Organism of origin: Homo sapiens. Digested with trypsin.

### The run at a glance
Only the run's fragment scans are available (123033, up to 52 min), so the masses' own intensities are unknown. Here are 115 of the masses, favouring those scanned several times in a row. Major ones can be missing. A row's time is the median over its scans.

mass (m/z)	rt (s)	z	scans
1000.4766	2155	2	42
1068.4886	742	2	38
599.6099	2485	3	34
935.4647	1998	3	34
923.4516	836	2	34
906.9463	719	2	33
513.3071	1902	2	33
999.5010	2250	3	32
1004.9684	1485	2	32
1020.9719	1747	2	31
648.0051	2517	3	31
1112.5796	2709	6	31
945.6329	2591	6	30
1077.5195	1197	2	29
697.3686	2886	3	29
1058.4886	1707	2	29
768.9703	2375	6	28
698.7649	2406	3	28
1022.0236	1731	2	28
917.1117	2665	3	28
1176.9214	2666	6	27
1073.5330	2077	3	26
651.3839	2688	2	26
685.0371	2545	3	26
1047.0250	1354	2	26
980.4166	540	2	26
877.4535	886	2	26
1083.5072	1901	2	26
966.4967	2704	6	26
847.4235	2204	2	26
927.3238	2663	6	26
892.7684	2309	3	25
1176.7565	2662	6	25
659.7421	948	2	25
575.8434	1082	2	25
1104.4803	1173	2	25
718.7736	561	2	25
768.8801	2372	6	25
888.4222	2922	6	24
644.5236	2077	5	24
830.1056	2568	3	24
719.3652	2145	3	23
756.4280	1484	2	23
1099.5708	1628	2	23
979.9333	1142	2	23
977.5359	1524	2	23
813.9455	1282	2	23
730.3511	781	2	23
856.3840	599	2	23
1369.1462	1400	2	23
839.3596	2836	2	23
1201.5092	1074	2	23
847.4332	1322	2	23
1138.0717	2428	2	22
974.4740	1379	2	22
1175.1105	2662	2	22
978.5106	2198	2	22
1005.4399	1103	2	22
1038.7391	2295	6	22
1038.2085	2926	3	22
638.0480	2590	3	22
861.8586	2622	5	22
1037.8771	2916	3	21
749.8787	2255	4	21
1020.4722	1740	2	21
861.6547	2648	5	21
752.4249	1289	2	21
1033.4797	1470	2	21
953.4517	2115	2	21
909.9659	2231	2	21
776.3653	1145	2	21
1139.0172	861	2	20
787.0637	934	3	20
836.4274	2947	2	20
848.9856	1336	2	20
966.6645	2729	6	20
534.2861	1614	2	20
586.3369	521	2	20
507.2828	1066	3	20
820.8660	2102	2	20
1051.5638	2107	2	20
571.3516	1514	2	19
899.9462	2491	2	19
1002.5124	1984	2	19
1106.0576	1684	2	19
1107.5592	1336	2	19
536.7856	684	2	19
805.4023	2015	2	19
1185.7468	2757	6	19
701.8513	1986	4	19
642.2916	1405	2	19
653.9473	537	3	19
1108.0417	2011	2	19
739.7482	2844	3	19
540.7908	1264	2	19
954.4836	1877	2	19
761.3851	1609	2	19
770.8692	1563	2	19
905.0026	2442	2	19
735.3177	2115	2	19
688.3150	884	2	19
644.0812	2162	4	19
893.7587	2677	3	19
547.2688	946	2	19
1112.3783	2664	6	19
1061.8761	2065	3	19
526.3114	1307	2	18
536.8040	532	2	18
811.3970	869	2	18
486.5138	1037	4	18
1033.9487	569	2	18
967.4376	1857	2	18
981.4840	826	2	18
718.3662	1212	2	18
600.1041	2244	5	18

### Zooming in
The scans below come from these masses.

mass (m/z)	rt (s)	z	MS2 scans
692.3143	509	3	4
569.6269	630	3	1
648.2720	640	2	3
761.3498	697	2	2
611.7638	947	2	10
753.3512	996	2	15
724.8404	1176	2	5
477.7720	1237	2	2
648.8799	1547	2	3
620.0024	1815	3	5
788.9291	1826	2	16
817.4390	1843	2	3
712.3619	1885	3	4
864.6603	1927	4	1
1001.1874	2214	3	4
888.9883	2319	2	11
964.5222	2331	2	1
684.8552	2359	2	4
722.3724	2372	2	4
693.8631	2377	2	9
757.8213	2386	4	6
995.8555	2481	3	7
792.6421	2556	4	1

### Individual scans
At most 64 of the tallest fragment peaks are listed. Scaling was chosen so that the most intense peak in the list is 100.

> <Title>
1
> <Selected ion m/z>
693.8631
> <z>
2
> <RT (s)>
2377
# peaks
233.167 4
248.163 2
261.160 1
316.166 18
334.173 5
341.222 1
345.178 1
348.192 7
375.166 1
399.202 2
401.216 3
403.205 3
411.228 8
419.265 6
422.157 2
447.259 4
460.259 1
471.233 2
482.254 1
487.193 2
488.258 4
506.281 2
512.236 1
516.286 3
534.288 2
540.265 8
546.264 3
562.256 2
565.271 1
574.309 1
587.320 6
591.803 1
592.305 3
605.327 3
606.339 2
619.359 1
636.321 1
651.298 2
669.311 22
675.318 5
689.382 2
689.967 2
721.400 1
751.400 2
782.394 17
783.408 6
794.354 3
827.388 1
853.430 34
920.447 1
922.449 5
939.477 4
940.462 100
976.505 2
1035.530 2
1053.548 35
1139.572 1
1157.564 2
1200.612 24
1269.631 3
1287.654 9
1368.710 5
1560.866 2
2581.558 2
ID: VSFLSALEEYTK
How sure: confident, 99%
Fragment ions: 940.462 y8; 1053.548 y9; 853.430 y7; 1200.612 y10; 669.311 y5; 316.166 b3-H2O; 782.394 y6; 1287.654 y11; 411.228 y3; 540.265 y4; 348.192 internal-SFL; 587.320 b6-H2O; 419.265 a4; 334.173 b3; 922.449 y8-H2O; 233.167 internal-FL-CO; 447.259 b4; 1269.631 y11-H2O; 516.286 b5-H2O; 592.305 y10-NH3(2+); 605.327 b6; 248.163 y2; 422.157 internal-EEY; 534.288 b5; 651.298 y5-H2O; 976.505 b9; 1035.530 y9-H2O; 591.803 y10-H2O(2+); 261.160 internal-FL; 1139.572 b10

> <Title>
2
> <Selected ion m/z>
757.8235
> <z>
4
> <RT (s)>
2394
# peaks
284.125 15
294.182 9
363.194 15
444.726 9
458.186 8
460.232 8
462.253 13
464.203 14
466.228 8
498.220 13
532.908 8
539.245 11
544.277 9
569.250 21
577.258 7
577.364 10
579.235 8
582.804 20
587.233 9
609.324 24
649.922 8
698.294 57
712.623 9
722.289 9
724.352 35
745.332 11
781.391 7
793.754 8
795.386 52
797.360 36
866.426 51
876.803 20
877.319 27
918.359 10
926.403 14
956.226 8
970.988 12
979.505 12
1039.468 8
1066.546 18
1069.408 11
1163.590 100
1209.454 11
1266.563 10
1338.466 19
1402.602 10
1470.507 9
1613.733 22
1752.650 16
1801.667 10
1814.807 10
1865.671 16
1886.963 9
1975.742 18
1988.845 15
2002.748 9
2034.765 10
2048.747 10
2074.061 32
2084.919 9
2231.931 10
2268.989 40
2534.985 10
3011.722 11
ID: SHC(cam)IAEVENDEM(ox)PADLPSLAADFVESK with a calcium ion in place of two protons (+37.947 Da) (unlocalised)
How sure: likely, 70%
Close rivals: SHC(cam)IAEVENDEMP(ox)ADLPSLAADFVESK + a calcium ion in place of two protons (+37.947 Da) (site open), unlikely, 20%
The fragments leave the site open.
Fragment ions under the best match: 1163.590 y11; 698.294 b6; 795.386 y7; 866.426 y8; 797.360 b7; 724.352 y6; 609.324 y5; 569.250 b5; 876.803 b15(2+); 1066.546 y10; 1865.671 b16; 284.125 internal-PAD; 1988.845 y18; 363.194 y3; 926.403 b8; 498.220 b4; 462.253 y4; 979.505 y9; 2231.931 y20; 1402.602 y25(2+)

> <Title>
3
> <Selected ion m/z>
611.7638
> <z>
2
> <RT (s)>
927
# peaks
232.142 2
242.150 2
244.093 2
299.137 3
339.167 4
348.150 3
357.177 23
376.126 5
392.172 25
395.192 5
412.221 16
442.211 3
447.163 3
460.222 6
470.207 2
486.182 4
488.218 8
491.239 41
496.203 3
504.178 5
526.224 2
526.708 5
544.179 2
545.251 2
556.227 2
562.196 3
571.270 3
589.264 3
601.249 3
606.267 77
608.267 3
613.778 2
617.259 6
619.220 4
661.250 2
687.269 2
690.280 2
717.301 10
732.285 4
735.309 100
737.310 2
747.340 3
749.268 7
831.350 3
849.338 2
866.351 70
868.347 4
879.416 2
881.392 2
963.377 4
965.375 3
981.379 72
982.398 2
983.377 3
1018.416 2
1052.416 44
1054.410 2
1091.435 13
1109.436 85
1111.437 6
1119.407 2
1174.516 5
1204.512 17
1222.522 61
ID: LGADMEDVC(cam)GR
How sure: confident, 99%
Fragment ions: 735.309 y6; 1109.436 y10; 606.267 y5; 981.379 y8; 866.351 y7; 1222.522 precursor; 1052.416 y9; 491.239 y4; 392.172 y3; 357.177 b4; 1091.435 y10-H2O; 717.301 y6-H2O; 488.218 b5; 460.222 a5; 617.259 b6; 504.178 internal-EDVC(cam); 526.708 y9(2+); 732.285 b7; 963.377 y8-H2O; 339.167 b4-H2O; 589.264 a6; 831.350 b8; 244.093 internal-GAD; 232.142 y2; 242.150 b3; 470.207 b5-H2O

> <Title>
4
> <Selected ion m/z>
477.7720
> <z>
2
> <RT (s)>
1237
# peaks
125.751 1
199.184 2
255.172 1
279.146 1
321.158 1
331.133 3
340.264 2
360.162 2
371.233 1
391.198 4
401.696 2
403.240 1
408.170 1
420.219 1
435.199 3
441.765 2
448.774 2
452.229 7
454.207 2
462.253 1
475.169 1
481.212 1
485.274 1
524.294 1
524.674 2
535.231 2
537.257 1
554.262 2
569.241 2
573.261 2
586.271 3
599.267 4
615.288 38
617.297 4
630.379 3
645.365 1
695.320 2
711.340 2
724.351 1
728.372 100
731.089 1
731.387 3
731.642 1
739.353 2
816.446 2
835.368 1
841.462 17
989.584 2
ID: IILYNYR
How sure: probable, 95%
Fragment ions: 728.372 y5; 615.288 y4; 841.462 y6; 452.229 y3; 391.198 internal-LYN; 435.199 y3-NH3; 199.184 a2; 711.340 y5-NH3; 340.264 b3; 554.262 internal-LYNY; 321.158 y2-NH3

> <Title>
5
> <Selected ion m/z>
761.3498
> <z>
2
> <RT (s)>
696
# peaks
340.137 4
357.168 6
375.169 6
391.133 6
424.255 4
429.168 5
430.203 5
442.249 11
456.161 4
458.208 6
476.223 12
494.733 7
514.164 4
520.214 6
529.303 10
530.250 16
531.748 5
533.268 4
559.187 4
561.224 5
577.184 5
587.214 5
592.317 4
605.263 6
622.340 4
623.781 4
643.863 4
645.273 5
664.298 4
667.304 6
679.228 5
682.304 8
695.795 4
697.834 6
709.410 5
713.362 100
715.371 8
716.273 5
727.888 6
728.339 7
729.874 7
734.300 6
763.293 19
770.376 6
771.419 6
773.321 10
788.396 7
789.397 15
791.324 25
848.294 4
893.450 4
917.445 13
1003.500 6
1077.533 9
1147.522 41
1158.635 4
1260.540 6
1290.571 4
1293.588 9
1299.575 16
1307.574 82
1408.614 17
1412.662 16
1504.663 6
ID: ITC(cam)TEEGW(ox)SPTPK
How sure: likely, 75%
Fragment ions: 713.362 y6-H2O; 1307.574 y11; 1147.522 y10; 791.324 b7; 1408.614 y12; 917.445 y8; 476.223 b4; 529.303 y5; 773.321 b7-H2O; 788.396 y7; 605.263 b5; 357.168 b3-H2O; 1260.540 b11-H2O; 391.133 internal-C(cam)TE; 375.169 b3; 770.376 y7-H2O; 458.208 b4-H2O; 734.300 b6; 645.273 y11-H2O(2+); 424.255 y4-H2O; 695.795 y12-H2O(2+)

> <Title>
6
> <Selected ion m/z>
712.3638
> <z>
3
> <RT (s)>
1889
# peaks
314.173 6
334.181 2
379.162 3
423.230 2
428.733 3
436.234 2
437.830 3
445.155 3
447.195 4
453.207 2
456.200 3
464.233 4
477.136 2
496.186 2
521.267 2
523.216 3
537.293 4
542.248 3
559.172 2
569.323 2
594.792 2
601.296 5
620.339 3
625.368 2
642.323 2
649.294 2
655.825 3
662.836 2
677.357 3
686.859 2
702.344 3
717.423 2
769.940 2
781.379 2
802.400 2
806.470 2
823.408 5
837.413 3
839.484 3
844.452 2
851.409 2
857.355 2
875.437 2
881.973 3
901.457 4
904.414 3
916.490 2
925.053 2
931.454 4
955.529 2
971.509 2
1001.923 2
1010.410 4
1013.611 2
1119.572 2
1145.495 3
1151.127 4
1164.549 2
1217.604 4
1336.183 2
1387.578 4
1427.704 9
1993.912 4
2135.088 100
ID: AYVPPKDLSFSEVTSYGFK
How sure: possible, 60%
Fragment ions: 601.296 y5; 901.457 y16(2+); 702.344 y6; 1164.549 y10; 971.509 b9; 334.181 b3; 594.792 b11-NH3(2+); 802.400 b15-H2O(2+)

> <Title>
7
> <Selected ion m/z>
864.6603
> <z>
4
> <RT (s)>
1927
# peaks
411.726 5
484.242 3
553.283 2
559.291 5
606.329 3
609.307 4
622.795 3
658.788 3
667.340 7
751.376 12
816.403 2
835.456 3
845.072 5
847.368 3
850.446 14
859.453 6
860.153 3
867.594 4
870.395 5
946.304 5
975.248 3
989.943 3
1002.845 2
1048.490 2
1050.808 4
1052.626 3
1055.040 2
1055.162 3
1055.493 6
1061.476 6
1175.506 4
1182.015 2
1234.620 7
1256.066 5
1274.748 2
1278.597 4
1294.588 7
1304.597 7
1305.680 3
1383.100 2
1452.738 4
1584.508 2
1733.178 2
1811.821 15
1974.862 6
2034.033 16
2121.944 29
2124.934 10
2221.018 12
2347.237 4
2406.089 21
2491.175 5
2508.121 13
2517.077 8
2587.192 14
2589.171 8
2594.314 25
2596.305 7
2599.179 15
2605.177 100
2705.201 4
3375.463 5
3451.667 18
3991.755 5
ID: not identified

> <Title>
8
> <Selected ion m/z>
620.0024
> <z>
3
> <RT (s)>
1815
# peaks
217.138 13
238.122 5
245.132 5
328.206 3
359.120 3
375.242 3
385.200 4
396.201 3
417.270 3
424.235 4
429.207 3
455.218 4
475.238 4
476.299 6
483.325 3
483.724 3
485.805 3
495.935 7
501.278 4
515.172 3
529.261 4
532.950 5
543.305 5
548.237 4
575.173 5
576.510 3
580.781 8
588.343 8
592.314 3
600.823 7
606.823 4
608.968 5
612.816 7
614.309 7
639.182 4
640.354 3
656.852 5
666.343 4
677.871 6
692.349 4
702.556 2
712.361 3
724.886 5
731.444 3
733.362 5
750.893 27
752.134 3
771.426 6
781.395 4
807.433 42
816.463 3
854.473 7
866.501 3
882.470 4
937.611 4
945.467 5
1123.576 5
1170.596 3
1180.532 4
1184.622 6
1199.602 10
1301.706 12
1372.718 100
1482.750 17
ID: MLLQATDDVLRGELQR
How sure: probable, 90%
Fragment ions: 1372.718 y12; 807.433 y14(2+); 750.893 y13(2+); 1482.750 y13-H2O; 217.138 a2; 600.823 y10(2+); 245.132 b2; 543.305 y9(2+); 640.354 b6-H2O; 592.314 y10-NH3(2+)

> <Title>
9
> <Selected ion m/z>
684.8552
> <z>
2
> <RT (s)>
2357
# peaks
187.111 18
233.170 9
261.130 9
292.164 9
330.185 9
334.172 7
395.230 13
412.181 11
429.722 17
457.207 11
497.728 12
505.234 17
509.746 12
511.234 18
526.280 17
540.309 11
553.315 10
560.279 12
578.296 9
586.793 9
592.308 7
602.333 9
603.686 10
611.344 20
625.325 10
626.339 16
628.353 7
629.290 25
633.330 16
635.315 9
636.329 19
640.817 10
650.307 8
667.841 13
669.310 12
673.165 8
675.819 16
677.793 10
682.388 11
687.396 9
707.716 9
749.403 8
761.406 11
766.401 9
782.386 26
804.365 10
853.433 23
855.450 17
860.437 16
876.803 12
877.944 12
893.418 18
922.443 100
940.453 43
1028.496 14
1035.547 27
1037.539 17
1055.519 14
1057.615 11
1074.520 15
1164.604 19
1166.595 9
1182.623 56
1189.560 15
Relative to scan 1, the neutral mass is about 18.02 Da lighter. Shared peaks include that scan's b3, y5, y6 and y7. Shifted by that mass: that scan's y8 to 922.443, y9 to 1035.547.
ID: VSFLS(-h2o)ALEEYTK
How sure: probable, 85%
Fragment ions: 922.443 y8; 1182.623 y10; 1035.547 y9; 782.386 y6; 853.433 y7; 1164.604 y10-H2O; 187.111 b2; 669.310 y5; 682.388 b7-H2O; 635.315 y11(2+); 334.172 b3

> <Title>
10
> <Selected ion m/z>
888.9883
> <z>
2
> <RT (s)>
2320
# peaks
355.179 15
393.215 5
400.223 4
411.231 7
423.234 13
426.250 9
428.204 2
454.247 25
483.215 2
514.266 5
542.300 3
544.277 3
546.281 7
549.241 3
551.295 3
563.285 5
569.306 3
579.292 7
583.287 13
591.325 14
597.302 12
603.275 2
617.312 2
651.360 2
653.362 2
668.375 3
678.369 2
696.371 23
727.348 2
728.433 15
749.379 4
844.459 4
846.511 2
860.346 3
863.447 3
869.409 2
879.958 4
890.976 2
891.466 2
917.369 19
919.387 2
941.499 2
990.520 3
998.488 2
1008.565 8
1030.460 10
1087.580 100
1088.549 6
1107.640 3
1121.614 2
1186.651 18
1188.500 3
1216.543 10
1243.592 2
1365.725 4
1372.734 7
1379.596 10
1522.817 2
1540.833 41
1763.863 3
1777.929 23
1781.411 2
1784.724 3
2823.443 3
ID: IGGAIEEVYVSLGVSVGK
How sure: possible, 60%
Fragment ions: 728.433 y8-H2O; 1008.565 y10; 1365.725 y13; 1107.640 y11

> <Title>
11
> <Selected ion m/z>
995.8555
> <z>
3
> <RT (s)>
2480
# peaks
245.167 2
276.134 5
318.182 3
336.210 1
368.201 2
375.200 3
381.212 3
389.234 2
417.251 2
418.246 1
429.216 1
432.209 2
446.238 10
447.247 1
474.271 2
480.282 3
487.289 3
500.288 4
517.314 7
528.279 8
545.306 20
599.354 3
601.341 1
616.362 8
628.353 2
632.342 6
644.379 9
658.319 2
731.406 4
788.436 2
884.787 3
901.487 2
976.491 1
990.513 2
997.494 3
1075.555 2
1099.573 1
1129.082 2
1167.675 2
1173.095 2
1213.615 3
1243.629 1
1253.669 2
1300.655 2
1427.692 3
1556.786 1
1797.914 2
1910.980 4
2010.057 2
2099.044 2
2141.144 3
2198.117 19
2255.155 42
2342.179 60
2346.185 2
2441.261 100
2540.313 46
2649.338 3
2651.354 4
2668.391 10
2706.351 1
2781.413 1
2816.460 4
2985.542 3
ID: GLFQVVSGGMVLQLQQGDQVWVEKDPK
How sure: confident, 99%
Fragment ions: 2441.261 y22; 2342.179 y21; 2540.313 y23; 2255.155 y20; 545.306 b5; 2198.117 y19; 2668.391 y24; 446.238 b4; 644.379 b6; 528.279 b5-NH3; 517.314 a5; 276.134 internal-FQ; 1910.980 y16; 2651.354 y24-NH3; 731.406 b7; 487.289 y4; 375.200 internal-FQV; 2985.542 precursor; 318.182 b3; 2141.144 y18; 1300.655 y11; 2010.057 y17; 1075.555 b11; 901.487 y7; 474.271 internal-FQVV; 1797.914 y15; 788.436 b8; 1556.786 y13; 1099.573 y19(2+); 1243.629 y10; 418.246 a4; 429.216 b4-NH3; 976.491 b10

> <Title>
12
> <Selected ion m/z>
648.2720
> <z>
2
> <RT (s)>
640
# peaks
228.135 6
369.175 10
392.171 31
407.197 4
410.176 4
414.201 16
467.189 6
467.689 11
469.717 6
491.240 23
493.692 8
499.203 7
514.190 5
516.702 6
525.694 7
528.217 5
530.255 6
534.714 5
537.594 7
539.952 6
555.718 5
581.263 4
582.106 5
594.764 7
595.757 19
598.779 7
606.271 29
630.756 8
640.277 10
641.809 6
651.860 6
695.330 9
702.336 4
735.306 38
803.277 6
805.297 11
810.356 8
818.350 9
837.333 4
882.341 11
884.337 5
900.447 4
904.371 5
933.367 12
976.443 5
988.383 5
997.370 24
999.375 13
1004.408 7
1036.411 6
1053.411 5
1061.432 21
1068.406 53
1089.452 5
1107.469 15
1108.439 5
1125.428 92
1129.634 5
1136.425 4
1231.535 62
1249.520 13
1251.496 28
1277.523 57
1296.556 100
Compared with scan 3, this peptide measures about 73.02 Da heavier. The peaks in common include that scan's y3, y4, y5 and y6. Shifted by that mass: scan 3's b7 to 805.297, b8 to 904.371, y9 to 1125.428 (y10 here).
ID: (cam)-LGADM(ox)EDVC(cam)GR
How sure: probable, 85%
Fragment ions: 1125.428 y10; 1068.406 y9; 735.306 y6; 392.171 y3; 606.271 y5; 997.370 y8; 491.240 y4; 1061.432 y10-CH4SO; 414.201 b4; 933.367 y8-CH4SO; 882.341 y7; 805.297 b7; 818.350 y7-CH4SO; 1004.408 y9-CH4SO; 525.694 y9-H2O(2+); 228.135 b2; 904.371 b8; 534.714 y9(2+)

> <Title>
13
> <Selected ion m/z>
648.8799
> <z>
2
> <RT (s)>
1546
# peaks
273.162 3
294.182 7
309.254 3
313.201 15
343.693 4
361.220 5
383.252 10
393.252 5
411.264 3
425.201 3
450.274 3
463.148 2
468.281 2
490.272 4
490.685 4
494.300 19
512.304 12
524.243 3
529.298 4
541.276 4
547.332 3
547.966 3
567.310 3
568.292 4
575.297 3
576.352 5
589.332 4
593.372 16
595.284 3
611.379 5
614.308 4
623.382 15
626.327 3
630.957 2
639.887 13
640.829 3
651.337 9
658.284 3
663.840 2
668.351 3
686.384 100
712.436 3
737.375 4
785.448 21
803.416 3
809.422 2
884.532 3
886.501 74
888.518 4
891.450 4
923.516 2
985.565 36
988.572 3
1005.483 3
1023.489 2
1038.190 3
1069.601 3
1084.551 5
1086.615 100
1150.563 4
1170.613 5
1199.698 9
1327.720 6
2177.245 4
ID: PITVTVPVEVSR
How sure: confident, 99%
Fragment ions: 1086.615 y10; 686.384 y6; 886.501 y8; 985.565 y9; 785.448 y7; 494.300 b5-H2O; 593.372 b6-H2O; 512.304 b5; 1199.698 y11; 294.182 b3-H2O; 361.220 y3; 611.379 b6; 393.252 b4-H2O; 589.332 y5; 343.693 y6(2+); 1069.601 y10-NH3; 411.264 b4

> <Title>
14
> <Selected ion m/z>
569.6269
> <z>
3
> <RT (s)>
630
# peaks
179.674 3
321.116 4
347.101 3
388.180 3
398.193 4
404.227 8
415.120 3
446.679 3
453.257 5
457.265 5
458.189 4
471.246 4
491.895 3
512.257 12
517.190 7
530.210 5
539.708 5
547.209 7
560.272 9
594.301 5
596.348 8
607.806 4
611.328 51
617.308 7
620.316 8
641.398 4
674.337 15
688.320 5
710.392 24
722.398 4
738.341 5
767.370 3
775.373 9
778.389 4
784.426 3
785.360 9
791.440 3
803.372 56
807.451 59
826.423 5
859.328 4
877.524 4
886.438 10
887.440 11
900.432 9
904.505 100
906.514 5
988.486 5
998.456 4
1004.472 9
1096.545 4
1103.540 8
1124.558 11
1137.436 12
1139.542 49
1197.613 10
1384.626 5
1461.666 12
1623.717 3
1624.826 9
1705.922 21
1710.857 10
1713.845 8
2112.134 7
ID: KGTVAC(cam)GEPPVVEHAR
How sure: probable, 90%
Fragment ions: 904.505 y8; 807.451 y7; 803.372 b8; 611.328 y5; 710.392 y6; 674.337 b7; 512.257 y4; 785.360 b8-H2O; 900.432 b9; 775.373 a8; 404.227 y7(2+); 617.308 b6; 594.301 y5-NH3; 1096.545 b11; 347.101 internal-C(cam)GE

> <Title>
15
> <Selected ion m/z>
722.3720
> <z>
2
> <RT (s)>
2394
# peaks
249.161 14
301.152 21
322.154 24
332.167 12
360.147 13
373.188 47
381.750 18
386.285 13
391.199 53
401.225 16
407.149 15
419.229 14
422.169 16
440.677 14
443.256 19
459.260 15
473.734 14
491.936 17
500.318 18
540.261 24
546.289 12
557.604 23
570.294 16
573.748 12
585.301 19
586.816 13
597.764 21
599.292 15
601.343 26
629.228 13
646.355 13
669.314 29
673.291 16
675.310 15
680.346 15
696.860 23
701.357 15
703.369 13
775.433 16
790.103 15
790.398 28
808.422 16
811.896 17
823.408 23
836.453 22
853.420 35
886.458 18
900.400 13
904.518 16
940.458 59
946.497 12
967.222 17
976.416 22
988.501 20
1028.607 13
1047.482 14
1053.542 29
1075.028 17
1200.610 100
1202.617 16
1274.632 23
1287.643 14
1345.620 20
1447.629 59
Against scan 1, the neutral mass is about 57.02 Da heavier. Recurring here: scan 1's y4, y7, y8, y9, y10 and y11. Moved by the same mass: that scan's b3 to 391.199.
ID: (cam)-VSFLSALEEYTK
How sure: probable, 85%
Fragment ions: 1200.610 y10; 940.458 y8; 391.199 b3; 373.188 b3-H2O; 853.420 y7; 1053.542 y9; 540.261 y4; 886.458 b8-H2O; 775.433 b7; 419.229 internal-FLSA; 1287.643 y11

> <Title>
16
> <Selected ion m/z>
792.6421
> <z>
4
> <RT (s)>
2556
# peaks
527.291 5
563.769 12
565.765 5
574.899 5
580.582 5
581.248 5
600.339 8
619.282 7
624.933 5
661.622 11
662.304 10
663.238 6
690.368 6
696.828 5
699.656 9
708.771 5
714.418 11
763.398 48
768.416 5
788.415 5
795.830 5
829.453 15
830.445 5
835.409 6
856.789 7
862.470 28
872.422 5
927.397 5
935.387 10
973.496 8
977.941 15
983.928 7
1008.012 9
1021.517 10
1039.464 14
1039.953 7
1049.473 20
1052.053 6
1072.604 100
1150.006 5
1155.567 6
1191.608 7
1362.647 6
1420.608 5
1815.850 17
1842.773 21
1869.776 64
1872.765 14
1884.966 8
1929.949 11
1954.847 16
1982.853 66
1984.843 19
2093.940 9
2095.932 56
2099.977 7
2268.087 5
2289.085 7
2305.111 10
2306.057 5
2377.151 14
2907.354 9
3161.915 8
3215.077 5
ID: FRVVSM(ox)DENFHPLNELIPLVYIQDPK with a calcium ion in place of two protons (+37.947 Da) (unlocalised)
How sure: unlikely, 35%
Fragment ions: 1072.604 y9; 1982.853 b16; 1869.776 b15; 2095.932 b17; 763.398 y6; 862.470 y7; 1039.464 b17-H2O(2+); 661.622 b16(3+); 714.418 y12(2+); 935.387 b15(2+); 2907.354 b24-NH3; 600.339 y5; 1039.953 b17-NH3(2+); 2289.085 b19-NH3; 2306.057 b19; 708.771 b11(2+)

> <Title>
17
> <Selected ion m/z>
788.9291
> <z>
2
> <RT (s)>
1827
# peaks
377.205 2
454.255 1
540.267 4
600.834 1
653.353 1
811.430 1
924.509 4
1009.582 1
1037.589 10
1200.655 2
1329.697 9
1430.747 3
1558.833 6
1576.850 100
ID: RPWNVASLIYETK
How sure: confident, 99%
Fragment ions: 1576.850 precursor; 1037.589 b9; 1329.697 b11; 924.509 b8; 540.267 y4; 1430.747 b12; 1200.655 b10; 377.205 y3; 811.430 b7; 653.353 b5; 600.834 b10(2+)

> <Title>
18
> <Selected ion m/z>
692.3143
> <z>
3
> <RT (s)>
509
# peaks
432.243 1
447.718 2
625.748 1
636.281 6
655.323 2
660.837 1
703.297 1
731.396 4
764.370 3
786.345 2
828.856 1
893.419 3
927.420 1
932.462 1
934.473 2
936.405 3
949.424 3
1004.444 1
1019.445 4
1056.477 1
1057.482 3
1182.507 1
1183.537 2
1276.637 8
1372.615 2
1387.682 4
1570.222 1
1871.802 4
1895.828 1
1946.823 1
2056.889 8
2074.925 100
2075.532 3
ID: KGVC(cam)EETSGAYEKTDTDGK
How sure: probable, 90%
Fragment ions: 2074.925 precursor; 636.281 y6; 1019.445 b10; 1871.802 b17; 764.370 y7; 893.419 y8; 936.405 b17(2+); 786.345 b7-H2O; 1372.615 y13; 1056.477 y9; 703.297 b6; 1182.507 b11; 1946.823 y18

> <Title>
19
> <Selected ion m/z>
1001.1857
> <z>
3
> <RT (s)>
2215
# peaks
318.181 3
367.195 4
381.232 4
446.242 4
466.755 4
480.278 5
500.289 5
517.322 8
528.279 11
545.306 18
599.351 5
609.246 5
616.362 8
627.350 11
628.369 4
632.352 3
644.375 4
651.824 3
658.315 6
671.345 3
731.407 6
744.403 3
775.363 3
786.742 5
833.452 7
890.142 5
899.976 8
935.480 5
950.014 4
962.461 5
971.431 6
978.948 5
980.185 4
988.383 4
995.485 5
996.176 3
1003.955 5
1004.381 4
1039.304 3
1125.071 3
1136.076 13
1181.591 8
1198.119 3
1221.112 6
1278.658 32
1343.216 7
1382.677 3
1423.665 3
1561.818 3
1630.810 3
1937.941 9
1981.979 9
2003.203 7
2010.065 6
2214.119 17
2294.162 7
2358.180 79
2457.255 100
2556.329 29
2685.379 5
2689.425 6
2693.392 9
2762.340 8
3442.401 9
Relative to scan 11, this peptide measures about 15.99 Da heavier. The peaks in common include scan 11's b3, b4, b5, b6, b7 and y17. Shifted by that mass: that scan's y19 to 2214.119, y21 to 2358.180, y22 to 2457.255, y23 to 2556.329.
ID: GLFQVVSGGM(ox)VLQLQQGDQVWVEKDPK
How sure: probable, 90%
Fragment ions: 2457.255 y22; 2358.180 y21; 1278.658 y23(2+); 2556.329 y23; 545.306 b5; 2214.119 y19; 1136.076 y20(2+); 528.279 b5-NH3; 627.350 b6-NH3; 2294.162 y21-CH4SO; 2010.065 y17; 731.407 b7; 644.375 b6; 446.242 b4; 318.181 b3

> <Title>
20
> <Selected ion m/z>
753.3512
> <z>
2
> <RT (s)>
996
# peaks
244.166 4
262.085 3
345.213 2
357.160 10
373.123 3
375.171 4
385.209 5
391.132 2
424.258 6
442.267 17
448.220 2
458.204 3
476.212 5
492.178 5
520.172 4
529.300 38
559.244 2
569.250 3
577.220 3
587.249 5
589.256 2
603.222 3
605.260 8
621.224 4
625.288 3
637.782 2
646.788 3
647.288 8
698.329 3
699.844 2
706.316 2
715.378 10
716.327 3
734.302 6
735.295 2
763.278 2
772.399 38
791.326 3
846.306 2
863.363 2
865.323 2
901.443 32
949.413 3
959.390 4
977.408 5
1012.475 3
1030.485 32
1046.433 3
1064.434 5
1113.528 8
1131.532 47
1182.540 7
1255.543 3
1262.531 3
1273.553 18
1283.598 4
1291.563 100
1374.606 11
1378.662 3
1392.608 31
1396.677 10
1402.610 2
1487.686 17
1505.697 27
ID: ITC(cam)TEEGWSPTPK
How sure: confident, 99%
Fragment ions: 1291.563 y11; 1131.532 y10; 529.300 y5; 772.399 y7; 1030.485 y9; 901.443 y8; 1392.608 y12; 1505.697 precursor; 1273.553 y11-H2O; 442.267 y4; 1374.606 y12-H2O; 715.378 y6; 357.160 b3-H2O; 1113.528 y10-H2O; 605.260 b5; 424.258 y4-H2O; 734.302 b6; 492.178 internal-TC(cam)TE; 587.249 b5-H2O; 1064.434 b9; 977.408 b8; 520.172 internal-C(cam)TEE; 244.166 y2; 959.390 b8-H2O; 375.171 b3; 1046.433 b9-H2O; 949.413 a8; 791.326 b7; 1262.531 b11; 262.085 internal-TC(cam); 1012.475 y9-H2O; 458.204 b4-H2O; 345.213 y3

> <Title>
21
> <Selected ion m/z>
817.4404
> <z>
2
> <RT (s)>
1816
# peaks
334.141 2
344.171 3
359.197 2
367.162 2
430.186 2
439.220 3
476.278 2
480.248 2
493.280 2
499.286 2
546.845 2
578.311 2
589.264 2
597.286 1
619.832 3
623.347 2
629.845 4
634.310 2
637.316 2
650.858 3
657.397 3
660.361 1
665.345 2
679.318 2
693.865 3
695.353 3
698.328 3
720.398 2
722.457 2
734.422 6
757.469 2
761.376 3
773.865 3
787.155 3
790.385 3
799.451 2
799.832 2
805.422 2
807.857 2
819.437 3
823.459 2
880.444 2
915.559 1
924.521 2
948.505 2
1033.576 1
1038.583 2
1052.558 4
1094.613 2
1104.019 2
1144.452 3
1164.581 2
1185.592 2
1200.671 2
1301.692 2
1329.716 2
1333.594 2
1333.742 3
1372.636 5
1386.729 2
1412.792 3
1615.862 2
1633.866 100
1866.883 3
ID: RPWNVASLIYE(cam)TK
How sure: unlikely, 30%
Fragment ions: 693.865 b11(2+); 924.521 b8; 1200.671 b10; 823.459 y6; 1386.729 b11; 597.286 y4

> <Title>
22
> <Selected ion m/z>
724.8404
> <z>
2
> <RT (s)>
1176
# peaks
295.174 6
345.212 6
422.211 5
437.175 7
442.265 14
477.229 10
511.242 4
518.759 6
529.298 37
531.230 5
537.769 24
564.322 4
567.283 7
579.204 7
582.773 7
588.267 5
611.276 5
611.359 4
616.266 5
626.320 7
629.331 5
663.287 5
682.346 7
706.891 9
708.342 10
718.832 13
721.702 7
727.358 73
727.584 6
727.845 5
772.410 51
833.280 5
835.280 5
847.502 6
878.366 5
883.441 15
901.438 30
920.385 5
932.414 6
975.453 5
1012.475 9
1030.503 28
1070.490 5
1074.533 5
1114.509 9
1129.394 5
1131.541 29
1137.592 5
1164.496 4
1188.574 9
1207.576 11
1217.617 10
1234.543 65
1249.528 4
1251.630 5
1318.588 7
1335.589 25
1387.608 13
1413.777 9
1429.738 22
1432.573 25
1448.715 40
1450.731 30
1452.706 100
Compared with scan 20, this peptide measures about 57.02 Da lighter. Shared peaks include that scan's y3, y4, y5, y7, y8, y9 and y10. Shifted by that mass: that scan's b8 to 920.385, y11 to 1234.543, y12 to 1335.589.
ID: ITCTEEGWSPTPK
How sure: confident, 99%
Fragment ions: 1234.543 y11; 772.410 y7; 529.298 y5; 901.438 y8; 1131.541 y10; 1030.503 y9; 1335.589 y12; 883.441 y8-H2O; 442.265 y4; 1012.475 y9-H2O; 1114.509 y10-NH3; 1318.588 y12-NH3; 345.212 y3; 920.385 b8

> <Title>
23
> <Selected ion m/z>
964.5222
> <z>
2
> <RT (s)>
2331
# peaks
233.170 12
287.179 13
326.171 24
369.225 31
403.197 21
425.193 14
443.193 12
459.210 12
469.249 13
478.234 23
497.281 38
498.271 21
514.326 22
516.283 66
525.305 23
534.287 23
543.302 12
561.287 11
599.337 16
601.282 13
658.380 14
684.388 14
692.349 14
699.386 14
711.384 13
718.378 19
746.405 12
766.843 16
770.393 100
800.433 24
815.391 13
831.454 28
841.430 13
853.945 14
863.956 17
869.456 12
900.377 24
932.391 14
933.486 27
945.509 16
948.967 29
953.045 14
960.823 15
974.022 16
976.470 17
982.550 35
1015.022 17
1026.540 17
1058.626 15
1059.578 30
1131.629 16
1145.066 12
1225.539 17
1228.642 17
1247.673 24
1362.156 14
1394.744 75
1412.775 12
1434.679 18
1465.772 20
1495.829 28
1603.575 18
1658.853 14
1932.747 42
ID: FLATTPN(deam)SLLVSWQPPR
How sure: likely, 70%
Fragment ions: 770.393 y6; 1394.744 y12; 516.283 b5-H2O; 497.281 y4; 982.550 y8; 369.225 y3; 1059.578 b10; 534.287 b5; 1228.642 b12-NH3; 815.391 b8-H2O; 869.456 y7

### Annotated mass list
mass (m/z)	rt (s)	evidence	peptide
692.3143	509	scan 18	KGVC(cam)EETSGAYEKTDTDGK
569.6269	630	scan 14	KGTVAC(cam)GEPPVVEHAR
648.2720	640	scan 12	(cam)-LGADM(ox)EDVC(cam)GR
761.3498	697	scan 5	ITC(cam)TEEGW(ox)SPTPK (uncertain)
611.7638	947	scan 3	LGADMEDVC(cam)GR
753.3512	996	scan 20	ITC(cam)TEEGWSPTPK
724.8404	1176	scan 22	ITCTEEGWSPTPK
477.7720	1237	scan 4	IILYNYR
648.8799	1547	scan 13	PITVTVPVEVSR
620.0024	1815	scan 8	MLLQATDDVLRGELQR
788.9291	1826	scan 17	RPWNVASLIYETK
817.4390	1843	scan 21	RPWNVASLIYE(cam)TK (only a guess)
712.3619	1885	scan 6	AYVPPKDLSFSEVTSYGFK (uncertain)
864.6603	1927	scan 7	unlabelled
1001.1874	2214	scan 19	GLFQVVSGGM(ox)VLQLQQGDQVWVEKDPK
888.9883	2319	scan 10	IGGAIEEVYVSLGVSVGK (uncertain)
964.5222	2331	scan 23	FLATTPN(deam)SLLVSWQPPR (uncertain)
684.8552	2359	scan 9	VSFLS(-h2o)ALEEYTK
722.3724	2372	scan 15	(cam)-VSFLSALEEYTK
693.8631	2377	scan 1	VSFLSALEEYTK
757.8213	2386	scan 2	SHC(cam)IAEVENDEM(ox)PADLPSLAADFVESK with a calcium ion in place of two protons (+37.947 Da); the site is not settled (site uncertain)
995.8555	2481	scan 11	GLFQVVSGGMVLQLQQGDQVWVEKDPK
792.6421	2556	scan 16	FRVVSM(ox)DENFHPLNELIPLVYIQDPK + a calcium ion in place of two protons (+37.947 Da) (site open) (only a guess)